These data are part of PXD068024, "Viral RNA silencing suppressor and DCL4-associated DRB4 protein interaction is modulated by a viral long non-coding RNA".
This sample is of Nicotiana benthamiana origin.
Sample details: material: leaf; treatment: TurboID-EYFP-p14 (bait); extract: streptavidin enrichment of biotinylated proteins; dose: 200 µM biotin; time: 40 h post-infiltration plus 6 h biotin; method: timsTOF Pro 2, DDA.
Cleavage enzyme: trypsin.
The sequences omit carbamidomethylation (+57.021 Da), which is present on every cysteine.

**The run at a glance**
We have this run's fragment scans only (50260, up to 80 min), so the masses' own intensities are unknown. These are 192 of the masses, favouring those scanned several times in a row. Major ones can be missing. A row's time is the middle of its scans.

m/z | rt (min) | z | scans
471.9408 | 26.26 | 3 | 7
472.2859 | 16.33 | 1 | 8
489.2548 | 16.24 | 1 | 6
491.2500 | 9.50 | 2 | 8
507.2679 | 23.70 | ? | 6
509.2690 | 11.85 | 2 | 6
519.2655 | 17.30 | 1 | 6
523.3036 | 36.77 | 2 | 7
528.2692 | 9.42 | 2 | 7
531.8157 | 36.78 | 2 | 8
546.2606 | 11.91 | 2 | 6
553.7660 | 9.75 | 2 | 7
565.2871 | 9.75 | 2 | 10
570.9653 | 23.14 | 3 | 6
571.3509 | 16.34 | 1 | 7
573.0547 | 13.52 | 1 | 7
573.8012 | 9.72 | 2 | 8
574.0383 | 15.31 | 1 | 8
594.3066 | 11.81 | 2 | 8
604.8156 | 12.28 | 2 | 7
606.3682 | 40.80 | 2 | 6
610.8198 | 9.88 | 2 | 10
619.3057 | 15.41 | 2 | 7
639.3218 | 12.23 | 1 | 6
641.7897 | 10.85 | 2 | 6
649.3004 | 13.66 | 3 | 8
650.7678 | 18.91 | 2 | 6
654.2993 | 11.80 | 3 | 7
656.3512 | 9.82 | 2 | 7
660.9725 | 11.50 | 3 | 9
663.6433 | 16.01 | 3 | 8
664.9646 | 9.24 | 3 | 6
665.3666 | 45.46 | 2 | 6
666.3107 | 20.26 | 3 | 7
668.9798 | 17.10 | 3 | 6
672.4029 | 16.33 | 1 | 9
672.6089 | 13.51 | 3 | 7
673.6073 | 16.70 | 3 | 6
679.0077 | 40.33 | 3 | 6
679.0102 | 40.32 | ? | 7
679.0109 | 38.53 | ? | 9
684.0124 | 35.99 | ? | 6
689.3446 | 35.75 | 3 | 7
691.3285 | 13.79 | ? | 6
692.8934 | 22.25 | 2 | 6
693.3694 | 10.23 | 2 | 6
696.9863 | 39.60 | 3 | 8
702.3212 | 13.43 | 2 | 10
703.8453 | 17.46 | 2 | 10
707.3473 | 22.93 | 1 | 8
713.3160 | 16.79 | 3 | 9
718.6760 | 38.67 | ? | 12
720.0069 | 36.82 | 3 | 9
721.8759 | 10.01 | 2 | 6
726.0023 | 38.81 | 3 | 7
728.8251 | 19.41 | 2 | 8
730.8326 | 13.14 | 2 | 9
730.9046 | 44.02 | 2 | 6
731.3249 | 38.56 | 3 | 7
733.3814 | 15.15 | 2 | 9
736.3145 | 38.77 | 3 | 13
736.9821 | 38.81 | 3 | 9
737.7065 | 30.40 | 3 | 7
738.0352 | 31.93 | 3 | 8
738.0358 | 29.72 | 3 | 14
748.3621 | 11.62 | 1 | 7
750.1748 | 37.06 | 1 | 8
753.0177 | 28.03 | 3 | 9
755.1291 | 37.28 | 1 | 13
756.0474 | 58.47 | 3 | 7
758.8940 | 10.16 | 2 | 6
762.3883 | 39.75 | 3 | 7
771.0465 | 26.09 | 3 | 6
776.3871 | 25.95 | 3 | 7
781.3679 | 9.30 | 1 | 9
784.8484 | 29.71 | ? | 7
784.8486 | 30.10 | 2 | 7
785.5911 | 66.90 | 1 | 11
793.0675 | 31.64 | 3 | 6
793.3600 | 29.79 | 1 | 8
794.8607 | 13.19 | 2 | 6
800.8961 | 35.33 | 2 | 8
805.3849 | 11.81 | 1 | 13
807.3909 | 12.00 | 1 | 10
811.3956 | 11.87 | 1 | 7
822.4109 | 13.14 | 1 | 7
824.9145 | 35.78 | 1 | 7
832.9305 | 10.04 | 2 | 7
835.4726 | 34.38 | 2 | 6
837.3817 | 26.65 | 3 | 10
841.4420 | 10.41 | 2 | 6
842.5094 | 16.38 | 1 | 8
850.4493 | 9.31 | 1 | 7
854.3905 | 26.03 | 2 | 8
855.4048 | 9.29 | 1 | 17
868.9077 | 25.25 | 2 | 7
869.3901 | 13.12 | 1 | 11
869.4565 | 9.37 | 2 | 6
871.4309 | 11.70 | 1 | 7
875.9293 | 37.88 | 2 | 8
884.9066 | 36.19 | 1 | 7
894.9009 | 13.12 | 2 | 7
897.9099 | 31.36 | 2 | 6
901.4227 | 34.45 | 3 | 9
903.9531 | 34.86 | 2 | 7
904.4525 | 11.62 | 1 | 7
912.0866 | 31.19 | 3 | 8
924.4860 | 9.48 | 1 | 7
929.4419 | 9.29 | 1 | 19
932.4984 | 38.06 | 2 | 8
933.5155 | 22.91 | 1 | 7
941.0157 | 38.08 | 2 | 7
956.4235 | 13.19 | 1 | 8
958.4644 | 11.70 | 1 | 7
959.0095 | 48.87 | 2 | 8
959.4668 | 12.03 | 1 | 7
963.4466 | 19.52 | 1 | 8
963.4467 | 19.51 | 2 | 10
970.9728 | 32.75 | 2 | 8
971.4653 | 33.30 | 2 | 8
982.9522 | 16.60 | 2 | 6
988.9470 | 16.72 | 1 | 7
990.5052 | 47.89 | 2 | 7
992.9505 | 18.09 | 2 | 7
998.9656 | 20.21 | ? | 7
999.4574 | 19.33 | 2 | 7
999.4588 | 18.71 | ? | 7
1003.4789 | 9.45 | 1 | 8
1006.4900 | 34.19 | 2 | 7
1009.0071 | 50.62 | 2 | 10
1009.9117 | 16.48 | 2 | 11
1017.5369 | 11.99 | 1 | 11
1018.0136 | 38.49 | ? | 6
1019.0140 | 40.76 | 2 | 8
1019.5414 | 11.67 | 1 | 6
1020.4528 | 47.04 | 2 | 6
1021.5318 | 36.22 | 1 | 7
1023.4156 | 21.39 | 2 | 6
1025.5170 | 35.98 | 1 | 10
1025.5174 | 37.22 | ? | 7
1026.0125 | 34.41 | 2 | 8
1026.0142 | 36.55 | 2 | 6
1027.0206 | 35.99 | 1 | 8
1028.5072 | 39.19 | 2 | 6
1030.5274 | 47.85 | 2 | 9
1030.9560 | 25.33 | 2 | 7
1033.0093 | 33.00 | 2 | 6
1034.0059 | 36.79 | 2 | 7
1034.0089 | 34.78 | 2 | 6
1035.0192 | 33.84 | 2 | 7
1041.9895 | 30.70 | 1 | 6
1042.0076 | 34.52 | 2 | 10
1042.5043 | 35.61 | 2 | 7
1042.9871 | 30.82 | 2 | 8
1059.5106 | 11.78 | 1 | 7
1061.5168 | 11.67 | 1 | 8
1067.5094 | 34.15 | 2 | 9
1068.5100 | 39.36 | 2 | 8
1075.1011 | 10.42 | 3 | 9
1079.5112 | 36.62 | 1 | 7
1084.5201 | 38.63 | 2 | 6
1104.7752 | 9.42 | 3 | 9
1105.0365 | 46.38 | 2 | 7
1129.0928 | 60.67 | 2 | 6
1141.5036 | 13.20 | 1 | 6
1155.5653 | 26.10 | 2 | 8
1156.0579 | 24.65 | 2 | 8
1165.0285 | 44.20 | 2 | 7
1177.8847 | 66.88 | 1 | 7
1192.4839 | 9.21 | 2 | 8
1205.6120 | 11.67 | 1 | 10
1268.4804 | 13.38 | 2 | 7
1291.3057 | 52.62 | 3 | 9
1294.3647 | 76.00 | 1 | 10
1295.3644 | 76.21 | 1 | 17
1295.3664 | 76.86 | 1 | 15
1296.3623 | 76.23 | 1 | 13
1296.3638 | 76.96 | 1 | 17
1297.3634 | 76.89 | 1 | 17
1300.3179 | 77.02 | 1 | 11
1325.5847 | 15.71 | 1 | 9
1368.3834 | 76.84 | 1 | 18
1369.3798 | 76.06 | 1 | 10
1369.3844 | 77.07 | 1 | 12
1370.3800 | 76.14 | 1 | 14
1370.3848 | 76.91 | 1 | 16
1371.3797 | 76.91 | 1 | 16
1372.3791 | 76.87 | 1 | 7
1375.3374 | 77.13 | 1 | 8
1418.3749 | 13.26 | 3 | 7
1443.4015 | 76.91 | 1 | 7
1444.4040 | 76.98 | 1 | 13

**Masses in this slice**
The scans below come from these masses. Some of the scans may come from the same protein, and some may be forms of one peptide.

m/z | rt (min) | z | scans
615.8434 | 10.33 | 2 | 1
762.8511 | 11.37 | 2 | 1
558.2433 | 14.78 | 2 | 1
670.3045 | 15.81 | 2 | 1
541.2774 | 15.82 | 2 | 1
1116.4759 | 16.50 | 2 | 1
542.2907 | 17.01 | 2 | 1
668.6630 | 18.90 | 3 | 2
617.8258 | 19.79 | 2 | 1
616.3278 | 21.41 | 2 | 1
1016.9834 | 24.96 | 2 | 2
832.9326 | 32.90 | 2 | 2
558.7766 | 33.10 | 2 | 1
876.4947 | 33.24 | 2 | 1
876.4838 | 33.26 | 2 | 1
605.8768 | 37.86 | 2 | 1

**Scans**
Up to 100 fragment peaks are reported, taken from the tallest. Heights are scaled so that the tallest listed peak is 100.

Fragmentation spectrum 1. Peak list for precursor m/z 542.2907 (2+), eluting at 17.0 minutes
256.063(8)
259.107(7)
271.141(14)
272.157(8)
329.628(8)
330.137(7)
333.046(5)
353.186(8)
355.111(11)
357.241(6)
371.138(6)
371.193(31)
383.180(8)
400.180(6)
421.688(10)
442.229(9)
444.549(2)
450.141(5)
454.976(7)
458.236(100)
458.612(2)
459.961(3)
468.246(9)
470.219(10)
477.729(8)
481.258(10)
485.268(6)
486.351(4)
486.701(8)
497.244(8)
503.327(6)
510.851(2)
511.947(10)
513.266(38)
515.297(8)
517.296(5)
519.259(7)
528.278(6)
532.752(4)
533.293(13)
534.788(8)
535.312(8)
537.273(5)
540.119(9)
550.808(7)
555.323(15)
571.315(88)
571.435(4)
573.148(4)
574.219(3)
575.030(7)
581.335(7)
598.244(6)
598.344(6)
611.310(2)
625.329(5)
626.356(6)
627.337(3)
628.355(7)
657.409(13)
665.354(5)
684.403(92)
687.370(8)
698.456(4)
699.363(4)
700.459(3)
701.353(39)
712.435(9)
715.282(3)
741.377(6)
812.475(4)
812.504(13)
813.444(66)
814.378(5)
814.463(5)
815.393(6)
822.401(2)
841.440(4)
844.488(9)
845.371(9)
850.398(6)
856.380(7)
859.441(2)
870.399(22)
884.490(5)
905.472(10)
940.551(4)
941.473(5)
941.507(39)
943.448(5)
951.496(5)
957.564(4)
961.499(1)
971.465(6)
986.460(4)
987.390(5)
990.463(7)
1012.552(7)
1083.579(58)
Peak assignments:
458.236 → y4
684.403 → y6
571.315 → y5
813.444 → y7
1083.579 → precursor
941.507 → y9
513.266 → b6
371.193 → int. GAEL
271.141 → b4
533.293 → precursor-H2O++
1012.552 → y10
626.356 → b7
400.180 → b5
884.490 → y8
Potential peptides:
#1 AAGAELLPEGR: 99%
From: a variant or close relative of TIP41-like protein (LOC104225213, A0A1U7WLY9, Nicotiana sylvestris)

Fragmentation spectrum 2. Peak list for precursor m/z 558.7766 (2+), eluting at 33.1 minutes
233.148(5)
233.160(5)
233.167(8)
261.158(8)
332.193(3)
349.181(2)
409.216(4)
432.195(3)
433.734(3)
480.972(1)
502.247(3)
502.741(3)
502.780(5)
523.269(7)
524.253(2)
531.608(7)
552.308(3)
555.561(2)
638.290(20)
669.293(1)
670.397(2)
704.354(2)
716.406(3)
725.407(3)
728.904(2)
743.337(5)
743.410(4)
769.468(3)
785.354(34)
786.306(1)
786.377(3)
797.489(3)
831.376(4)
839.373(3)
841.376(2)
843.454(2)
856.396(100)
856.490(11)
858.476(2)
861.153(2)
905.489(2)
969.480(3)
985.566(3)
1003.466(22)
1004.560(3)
Peak assignments:
856.396 → y7
785.354 → y6
1003.466 → y8
638.290 → y5
233.167 → a2
261.158 → b2
523.269 → y4
409.216 → y3
839.373 → y7-NH3
332.193 → b3
Potential peptides:
#1 IFAFDNFSR: 99%
From: Pre-rRNA-processing protein TSR1 homolog (LOC104229370, A0A1U7WP05, Nicotiana sylvestris)

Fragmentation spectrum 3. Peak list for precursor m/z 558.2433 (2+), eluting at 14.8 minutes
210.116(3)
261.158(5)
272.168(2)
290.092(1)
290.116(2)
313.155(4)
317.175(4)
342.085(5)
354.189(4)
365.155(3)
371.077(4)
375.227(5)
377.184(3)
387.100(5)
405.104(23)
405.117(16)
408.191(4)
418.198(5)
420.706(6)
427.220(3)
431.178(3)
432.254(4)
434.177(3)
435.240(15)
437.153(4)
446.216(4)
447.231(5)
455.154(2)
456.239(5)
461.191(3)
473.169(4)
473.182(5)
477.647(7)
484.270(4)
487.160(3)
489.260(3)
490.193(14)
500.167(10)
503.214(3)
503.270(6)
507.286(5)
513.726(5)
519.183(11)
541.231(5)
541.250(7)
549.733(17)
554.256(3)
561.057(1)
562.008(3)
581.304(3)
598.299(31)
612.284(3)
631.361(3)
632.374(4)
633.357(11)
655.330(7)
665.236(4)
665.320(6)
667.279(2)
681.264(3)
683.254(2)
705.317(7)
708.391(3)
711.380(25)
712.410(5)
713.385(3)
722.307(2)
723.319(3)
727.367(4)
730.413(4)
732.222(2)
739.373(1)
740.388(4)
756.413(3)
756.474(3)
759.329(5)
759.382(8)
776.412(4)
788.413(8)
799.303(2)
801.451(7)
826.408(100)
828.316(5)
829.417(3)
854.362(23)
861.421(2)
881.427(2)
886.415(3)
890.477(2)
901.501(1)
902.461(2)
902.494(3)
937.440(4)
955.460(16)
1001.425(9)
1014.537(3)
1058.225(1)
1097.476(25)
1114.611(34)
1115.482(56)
Peak assignments:
826.408 → y6
1115.482 → precursor
598.299 → y4
711.380 → y5
405.104 → b3
549.733 → precursor-NH3++
955.460 → y7
435.240 → y3
387.100 → b3-H2O
937.440 → y7-H2O
681.264 → b5
272.168 → y2
Potential peptides:
#1 CEDIYYPR: 99%
From: Casein kinase II subunit beta (LOC104243184, A0A1U7XXD5, Nicotiana sylvestris)

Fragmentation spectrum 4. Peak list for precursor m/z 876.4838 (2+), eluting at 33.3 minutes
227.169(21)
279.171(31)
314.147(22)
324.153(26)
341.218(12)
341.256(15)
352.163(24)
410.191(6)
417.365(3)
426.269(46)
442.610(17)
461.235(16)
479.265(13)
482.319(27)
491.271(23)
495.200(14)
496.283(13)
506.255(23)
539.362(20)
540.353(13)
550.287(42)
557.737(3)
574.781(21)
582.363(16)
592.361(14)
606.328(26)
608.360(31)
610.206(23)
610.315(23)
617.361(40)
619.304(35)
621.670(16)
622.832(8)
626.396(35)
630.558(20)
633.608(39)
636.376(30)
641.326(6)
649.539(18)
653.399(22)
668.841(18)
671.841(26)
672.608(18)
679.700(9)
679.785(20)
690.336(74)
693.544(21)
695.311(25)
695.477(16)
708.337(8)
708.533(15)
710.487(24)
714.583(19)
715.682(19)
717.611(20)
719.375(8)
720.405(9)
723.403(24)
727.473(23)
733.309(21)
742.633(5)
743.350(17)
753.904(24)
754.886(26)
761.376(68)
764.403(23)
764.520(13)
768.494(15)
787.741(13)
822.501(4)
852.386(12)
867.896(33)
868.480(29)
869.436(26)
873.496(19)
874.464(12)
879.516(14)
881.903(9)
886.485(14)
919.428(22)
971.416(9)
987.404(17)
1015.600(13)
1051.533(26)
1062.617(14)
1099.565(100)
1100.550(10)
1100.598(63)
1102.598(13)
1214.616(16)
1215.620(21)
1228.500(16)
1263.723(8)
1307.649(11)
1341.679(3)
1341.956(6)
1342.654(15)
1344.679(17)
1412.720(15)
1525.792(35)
Peak assignments:
1099.565 → y10
690.336 → y6
761.376 → y7
426.269 → int. ILAQ
550.287 → y10++
619.304 → y5
1525.792 → y14
636.376 → b6-NH3
754.886 → y14-NH3++
610.315 → int. PQLAAE
314.147 → int. AQN
653.399 → b6
539.362 → b5
1412.720 → y13
1062.617 → b10
874.464 → y8
1341.679 → y12
Potential peptides:
#1 LILAQNPQLAAELDSR: 99%
From: Ankyrin repeat-containing protein At3g12360-like (LOC104216060, A0A1U7VPQ0, Nicotiana sylvestris)

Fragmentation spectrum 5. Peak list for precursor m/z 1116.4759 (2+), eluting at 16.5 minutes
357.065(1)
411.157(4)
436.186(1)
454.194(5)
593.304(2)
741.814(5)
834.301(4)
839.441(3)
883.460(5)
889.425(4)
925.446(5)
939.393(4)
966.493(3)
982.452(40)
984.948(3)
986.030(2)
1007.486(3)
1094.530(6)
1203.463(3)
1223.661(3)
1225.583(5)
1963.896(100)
Peak assignments: -
Potential peptides: no peptide assigned

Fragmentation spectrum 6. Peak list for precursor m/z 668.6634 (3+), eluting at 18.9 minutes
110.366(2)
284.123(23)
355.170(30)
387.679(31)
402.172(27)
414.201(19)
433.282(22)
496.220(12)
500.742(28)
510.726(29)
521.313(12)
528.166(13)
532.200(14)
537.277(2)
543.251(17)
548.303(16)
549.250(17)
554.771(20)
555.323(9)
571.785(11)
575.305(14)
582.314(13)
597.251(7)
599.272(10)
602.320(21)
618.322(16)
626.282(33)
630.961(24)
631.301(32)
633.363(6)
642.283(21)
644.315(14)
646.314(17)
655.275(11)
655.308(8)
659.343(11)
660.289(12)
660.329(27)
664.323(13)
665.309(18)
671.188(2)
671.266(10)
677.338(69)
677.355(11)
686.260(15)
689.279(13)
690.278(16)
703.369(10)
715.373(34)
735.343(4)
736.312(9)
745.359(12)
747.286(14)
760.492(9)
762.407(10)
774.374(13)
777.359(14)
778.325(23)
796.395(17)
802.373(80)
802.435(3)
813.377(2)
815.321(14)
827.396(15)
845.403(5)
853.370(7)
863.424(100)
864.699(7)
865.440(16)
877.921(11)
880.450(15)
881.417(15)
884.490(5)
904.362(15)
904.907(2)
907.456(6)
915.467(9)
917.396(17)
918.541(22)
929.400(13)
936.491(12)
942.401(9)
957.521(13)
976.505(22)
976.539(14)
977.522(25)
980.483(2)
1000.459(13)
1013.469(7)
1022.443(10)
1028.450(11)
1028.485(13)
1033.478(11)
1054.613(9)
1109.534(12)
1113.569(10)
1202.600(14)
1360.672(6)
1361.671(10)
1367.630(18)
Peak assignments:
863.424 → y7
802.373 → b7
677.338 → y6
626.282 → b5-H2O
660.329 → y6-NH3
284.123 → int. GPE
433.282 → y4
976.505 → y8
543.251 → b4
548.303 → y5
881.417 → b8-H2O
532.200 → int. WEDT
1202.600 → y10
777.359 → b13-H2O++
644.315 → b5
1028.485 → b9
664.323 → b11++
774.374 → a7
745.359 → b6
659.343 → y6-H2O
655.308 → b11-H2O++
1360.672 → y12
845.403 → y7-H2O
Potential peptides:
#1 IHYETTGPEIWEDTKGK: 98%
From: Cysteine synthase (LOC104219371, A0A1U7W303, Nicotiana sylvestris)

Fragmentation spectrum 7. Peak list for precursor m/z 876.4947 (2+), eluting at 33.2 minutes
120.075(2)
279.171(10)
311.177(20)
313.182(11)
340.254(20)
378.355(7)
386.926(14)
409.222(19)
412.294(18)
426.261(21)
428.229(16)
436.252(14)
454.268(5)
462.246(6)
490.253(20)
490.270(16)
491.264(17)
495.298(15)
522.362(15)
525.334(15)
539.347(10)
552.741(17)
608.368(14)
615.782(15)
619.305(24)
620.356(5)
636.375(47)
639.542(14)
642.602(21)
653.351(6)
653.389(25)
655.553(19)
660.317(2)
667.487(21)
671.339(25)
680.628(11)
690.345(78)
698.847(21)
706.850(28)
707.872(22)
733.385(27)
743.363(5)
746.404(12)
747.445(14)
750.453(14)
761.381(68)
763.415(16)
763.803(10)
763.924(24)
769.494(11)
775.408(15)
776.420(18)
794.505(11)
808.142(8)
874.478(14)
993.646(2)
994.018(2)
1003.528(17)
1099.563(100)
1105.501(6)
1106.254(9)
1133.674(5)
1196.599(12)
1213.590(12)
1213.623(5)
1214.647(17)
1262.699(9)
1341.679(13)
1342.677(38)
The same precursor as scan 4 and at about the same time. The peaks in common include that scan's b6, y5, y6, y7, y8, y10 and y12.
Peak assignments:
1099.563 → y10
690.345 → y6
761.381 → y7
636.375 → b6-NH3
706.850 → y13++
653.389 → b6
671.339 → y12++
619.305 → y5
340.254 → b3
763.415 → y14++
490.270 → y4
750.453 → b7
874.478 → y8
1341.679 → y12
1196.599 → y11-NH3
539.347 → b5
1262.699 → b12
743.363 → y7-H2O
1133.674 → b11
1213.623 → y11
Potential peptides:
#1 LILAQNPQLAAELDSR: 90%
From: Ankyrin repeat-containing protein At3g12360-like (LOC104216060, A0A1U7VPQ0, Nicotiana sylvestris)

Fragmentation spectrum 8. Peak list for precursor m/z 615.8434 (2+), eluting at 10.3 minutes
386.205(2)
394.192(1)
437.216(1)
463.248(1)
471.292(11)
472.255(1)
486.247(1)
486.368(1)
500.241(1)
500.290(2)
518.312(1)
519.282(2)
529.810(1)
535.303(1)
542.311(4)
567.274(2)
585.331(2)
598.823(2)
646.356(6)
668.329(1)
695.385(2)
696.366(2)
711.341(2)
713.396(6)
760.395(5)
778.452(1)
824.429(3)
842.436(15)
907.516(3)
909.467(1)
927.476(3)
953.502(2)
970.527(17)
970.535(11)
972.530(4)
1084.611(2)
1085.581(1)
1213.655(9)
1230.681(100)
Peak assignments:
1230.681 → precursor
842.436 → y7
471.292 → y4
970.535 → y8
713.396 → y6
646.356 → b5
760.395 → b6
542.311 → y9++
824.429 → y7-H2O
696.366 → y6-NH3
386.205 → int. KEQ
953.502 → b8-H2O
585.331 → y5
500.290 → b4-H2O
486.247 → b8++
Potential peptides:
#1 FLKEQNPNIK: 99%
From: Cysteine synthase (LOC104219371, A0A1U7W303, Nicotiana sylvestris)

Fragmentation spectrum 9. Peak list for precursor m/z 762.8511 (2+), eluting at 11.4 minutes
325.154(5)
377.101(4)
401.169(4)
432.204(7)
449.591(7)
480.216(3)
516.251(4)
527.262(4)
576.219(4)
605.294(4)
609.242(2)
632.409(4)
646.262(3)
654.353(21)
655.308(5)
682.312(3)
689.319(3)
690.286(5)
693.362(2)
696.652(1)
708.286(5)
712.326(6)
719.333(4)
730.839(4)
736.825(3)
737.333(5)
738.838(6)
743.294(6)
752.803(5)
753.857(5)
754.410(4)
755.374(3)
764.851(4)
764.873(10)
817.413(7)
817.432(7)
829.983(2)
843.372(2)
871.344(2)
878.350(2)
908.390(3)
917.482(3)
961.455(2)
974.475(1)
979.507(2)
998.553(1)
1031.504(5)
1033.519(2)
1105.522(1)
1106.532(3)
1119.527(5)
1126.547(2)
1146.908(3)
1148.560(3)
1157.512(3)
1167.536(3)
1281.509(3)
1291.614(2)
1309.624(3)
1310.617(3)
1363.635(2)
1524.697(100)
Peak assignments:
1524.697 → precursor
654.353 → y5
817.413 → y6
655.308 → y10++
708.286 → b6
753.857 → precursor-H2O++
690.286 → b6-H2O
1031.504 → y8
719.333 → y11++
1310.617 → y10 M+1
1309.624 → y10
1291.614 → y10-H2O
871.344 → b7
Potential peptides:
#1 SQYDDVYTSYRK: 90%
From: Calcium homeostasis endoplasmic reticulum protein-like (LOC104248234, A0A1U7YF76, Nicotiana sylvestris)

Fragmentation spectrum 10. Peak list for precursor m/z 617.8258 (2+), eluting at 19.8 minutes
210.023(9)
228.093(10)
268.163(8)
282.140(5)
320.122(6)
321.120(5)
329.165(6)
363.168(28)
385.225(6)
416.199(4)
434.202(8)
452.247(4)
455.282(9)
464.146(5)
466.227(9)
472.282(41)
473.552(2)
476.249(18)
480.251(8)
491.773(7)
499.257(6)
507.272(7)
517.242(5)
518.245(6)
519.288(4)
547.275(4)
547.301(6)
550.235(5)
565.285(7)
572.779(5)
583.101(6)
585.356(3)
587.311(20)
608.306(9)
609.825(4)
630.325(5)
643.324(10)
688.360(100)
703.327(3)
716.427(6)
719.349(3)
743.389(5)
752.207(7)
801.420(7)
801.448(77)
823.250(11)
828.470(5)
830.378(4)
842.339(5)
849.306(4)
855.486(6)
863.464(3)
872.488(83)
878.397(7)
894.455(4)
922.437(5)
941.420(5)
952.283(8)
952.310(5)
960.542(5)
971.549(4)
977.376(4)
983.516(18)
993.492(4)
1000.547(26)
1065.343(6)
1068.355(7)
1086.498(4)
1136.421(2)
Peak assignments:
688.360 → y6
872.488 → y8
801.448 → y7
472.282 → y4
363.168 → b3
1000.547 → y9
587.311 → y5
983.516 → y9-NH3
476.249 → int. YQAL
434.202 → b4
491.773 → y9-H2O++
630.325 → b6-H2O
416.199 → b4-H2O
Potential peptides:
#1 AYQALTDPISR: 99%
From: DnaJ protein ERDJ2A-like (LOC104215545, A0A1U7V679, Nicotiana sylvestris)

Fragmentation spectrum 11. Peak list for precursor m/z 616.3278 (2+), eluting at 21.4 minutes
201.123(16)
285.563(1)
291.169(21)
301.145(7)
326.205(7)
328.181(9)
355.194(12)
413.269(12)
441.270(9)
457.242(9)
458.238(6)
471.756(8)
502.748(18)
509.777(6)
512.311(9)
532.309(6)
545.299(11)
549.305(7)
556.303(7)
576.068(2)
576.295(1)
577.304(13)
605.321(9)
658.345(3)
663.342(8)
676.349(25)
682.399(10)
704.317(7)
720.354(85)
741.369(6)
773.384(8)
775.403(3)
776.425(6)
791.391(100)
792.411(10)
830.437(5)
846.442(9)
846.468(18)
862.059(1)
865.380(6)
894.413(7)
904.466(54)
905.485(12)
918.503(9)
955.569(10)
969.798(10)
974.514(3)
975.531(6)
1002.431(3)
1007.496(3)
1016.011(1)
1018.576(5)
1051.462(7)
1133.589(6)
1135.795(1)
Peak assignments:
791.391 → y8
720.354 → y7
904.466 → y9
291.169 → y3
201.123 → int. SI
328.181 → b3
512.311 → b5
605.321 → y6
441.270 → b4
773.384 → y8-H2O
741.369 → b7
Potential peptides:
#1 VDILADNSISGK: 99%
From: Pre-rRNA-processing protein TSR1 homolog (LOC104229370, A0A1U7WP05, Nicotiana sylvestris)

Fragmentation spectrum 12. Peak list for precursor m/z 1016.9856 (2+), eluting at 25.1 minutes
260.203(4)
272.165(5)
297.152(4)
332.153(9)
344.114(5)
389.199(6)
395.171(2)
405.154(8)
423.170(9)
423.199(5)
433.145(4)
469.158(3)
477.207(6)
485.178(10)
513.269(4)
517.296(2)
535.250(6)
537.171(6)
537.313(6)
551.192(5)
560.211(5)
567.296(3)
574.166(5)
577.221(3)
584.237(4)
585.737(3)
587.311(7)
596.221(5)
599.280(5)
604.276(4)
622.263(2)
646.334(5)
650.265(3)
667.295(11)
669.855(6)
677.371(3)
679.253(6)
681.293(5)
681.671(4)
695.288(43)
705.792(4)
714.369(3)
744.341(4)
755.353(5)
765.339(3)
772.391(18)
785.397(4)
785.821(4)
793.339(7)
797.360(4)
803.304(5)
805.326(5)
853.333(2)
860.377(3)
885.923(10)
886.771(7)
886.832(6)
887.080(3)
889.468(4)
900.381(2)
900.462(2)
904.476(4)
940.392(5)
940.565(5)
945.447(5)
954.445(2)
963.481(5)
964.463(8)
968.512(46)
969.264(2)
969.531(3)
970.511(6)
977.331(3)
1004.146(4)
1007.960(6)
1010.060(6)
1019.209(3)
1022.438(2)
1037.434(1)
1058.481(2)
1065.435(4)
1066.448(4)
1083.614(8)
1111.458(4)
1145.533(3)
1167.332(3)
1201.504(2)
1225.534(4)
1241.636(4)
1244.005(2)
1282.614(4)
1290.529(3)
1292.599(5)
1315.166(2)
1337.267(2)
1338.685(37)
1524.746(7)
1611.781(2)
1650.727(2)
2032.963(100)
Peak assignments:
2032.963 → precursor
968.512 → y9
695.288 → b6
1338.685 → y12
772.391 → y7
885.923 → y16++
423.170 → b3
405.154 → b3-H2O
587.311 → y5
1007.960 → precursor-H2O++
669.855 → y12++
1065.435 → b9
1241.636 → y11
567.296 → int. PCLPV
395.171 → a3
Potential peptides:
#1 VYCSGQPCLPVGQSDIPR: 90%
From: Casein kinase II subunit beta (LOC104243184, A0A1U7XXD5, Nicotiana sylvestris)

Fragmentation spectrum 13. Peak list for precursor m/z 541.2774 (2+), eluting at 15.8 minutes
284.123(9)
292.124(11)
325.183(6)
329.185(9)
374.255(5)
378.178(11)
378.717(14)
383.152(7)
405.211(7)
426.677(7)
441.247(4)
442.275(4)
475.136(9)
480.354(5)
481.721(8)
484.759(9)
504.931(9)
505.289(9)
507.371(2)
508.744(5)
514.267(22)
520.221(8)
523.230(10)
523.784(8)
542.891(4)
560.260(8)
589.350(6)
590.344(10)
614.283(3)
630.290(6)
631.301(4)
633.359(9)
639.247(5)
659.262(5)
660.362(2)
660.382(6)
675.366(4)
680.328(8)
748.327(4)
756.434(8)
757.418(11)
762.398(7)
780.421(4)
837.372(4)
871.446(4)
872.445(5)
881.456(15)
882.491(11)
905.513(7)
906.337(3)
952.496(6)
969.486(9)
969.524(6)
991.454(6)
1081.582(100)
Peak assignments:
881.456 → y8
633.359 → y6
284.123 → b3-H2O
505.289 → y5
762.398 → y7-H2O
952.496 → y9
630.290 → b6-H2O
441.247 → y8++
780.421 → y7
Potential peptides:
#1 EATFQALSSK: 90%
From: TIP41-like protein (LOC104225213, A0A1U7WLY9, Nicotiana sylvestris)

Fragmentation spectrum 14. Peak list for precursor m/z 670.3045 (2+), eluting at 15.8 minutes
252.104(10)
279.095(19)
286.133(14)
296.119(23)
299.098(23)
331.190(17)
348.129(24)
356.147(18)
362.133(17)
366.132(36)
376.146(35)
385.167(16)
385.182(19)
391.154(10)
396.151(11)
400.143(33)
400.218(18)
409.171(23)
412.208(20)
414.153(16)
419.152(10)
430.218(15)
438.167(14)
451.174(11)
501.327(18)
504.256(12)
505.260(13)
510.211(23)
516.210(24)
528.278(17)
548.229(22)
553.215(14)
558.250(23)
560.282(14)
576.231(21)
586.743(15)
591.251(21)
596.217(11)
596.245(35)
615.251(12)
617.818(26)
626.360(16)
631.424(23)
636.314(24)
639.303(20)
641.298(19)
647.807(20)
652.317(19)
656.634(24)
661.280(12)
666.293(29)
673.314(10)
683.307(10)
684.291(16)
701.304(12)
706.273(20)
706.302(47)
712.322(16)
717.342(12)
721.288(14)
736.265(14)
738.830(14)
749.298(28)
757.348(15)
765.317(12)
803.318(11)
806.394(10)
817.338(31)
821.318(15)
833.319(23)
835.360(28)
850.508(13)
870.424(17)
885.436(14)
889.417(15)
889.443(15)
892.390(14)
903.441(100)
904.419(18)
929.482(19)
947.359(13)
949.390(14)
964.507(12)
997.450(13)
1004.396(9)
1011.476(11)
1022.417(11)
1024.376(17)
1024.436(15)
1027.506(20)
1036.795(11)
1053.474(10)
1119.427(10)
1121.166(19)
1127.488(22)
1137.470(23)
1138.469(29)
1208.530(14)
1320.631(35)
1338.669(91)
Peak assignments: -
Potential peptides: unknown

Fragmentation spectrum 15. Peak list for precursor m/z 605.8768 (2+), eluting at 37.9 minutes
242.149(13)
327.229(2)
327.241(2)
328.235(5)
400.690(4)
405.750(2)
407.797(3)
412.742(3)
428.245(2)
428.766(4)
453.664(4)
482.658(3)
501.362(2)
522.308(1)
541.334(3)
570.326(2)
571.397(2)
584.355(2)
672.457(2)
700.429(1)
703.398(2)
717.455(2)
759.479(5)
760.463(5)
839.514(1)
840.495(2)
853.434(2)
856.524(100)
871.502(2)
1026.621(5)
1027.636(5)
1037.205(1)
Peak assignments:
856.524 → y8
242.149 → b3
1026.621 → y10
759.479 → y7
428.766 → y8++
571.397 → y5
839.514 → y8-NH3
Potential peptides:
#1 ALGLPSTAVLIR: 90%
From: Pre-rRNA-processing protein TSR1 homolog (LOC104229370, A0A1U7WP05, Nicotiana sylvestris)

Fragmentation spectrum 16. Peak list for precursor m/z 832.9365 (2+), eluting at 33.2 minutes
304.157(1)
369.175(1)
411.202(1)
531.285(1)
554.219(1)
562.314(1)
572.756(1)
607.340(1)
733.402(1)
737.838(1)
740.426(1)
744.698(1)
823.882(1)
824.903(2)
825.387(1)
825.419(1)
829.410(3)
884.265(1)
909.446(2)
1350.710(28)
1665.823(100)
Peak assignments:
1350.710 → y12
829.410 → y7
369.175 → int. PAAE
607.340 → b6
Potential peptides:
#1 EALPPVEVPAAEQWK picked at isotope +1: 45%
From: TIP41-like protein (LOC104225213, A0A1U7WLY9, Nicotiana sylvestris), if the peptide is right

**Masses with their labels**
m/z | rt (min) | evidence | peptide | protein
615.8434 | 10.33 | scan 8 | FLKEQNPNIK | Cysteine synthase (A0A1U7W303)
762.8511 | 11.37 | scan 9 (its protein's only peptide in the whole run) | SQYDDVYTSYRK | Calcium homeostasis endoplasmic reticulum protein-like (A0A1U7YF76) (rests on one peptide)
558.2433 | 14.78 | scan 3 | CEDIYYPR | Casein kinase II subunit beta (A0A1U7XXD5)
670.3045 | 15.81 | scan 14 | unlabelled | -
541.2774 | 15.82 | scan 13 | EATFQALSSK | TIP41-like protein (A0A1U7WLY9)
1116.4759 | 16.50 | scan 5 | unlabelled | -
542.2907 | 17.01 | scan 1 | AAGAELLPEGR | a variant or close relative of TIP41-like protein (A0A1U7WLY9)
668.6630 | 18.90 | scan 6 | IHYETTGPEIWEDTKGK | Cysteine synthase (A0A1U7W303)
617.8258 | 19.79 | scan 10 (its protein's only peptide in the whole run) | AYQALTDPISR | DnaJ protein ERDJ2A-like (A0A1U7V679) (rests on one peptide)
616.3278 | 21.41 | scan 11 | VDILADNSISGK | Pre-rRNA-processing protein TSR1 homolog (A0A1U7WP05)
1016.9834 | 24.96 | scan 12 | VYCSGQPCLPVGQSDIPR | Casein kinase II subunit beta (A0A1U7XXD5)
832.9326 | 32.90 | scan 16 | EALPPVEVPAAEQWK picked at isotope +1 (only a guess) | TIP41-like protein (A0A1U7WLY9), if the peptide is right
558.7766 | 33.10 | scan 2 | IFAFDNFSR | Pre-rRNA-processing protein TSR1 homolog (A0A1U7WP05)
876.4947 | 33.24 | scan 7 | LILAQNPQLAAELDSR | Ankyrin repeat-containing protein At3g12360-like (A0A1U7VPQ0)
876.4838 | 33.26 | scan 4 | LILAQNPQLAAELDSR | Ankyrin repeat-containing protein At3g12360-like (A0A1U7VPQ0)
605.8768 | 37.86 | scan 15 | ALGLPSTAVLIR | Pre-rRNA-processing protein TSR1 homolog (A0A1U7WP05)

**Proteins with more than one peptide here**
- Scans 1 and 13: 2 peptides of TIP41-like protein (LOC104225213, A0A1U7WLY9, Nicotiana sylvestris) or of its close relatives. Scan 16 may belong here too.
- Scans 2, 11 and 15: 3 peptides of Pre-rRNA-processing protein TSR1 homolog (LOC104229370, A0A1U7WP05, Nicotiana sylvestris). These scans cover residues 177-188, 256-267 and 522-530 of its 790 residues.
- Scans 3 and 12: 2 peptides of Casein kinase II subunit beta (LOC104243184, A0A1U7XXD5, Nicotiana sylvestris). These scans cover residues 204-221 and 232-239 of its 295 residues.
- Scans 6 and 8: 2 peptides of Cysteine synthase (LOC104219371, A0A1U7W303, Nicotiana sylvestris). These scans cover residues 221-237 and 257-266 of its 387 residues.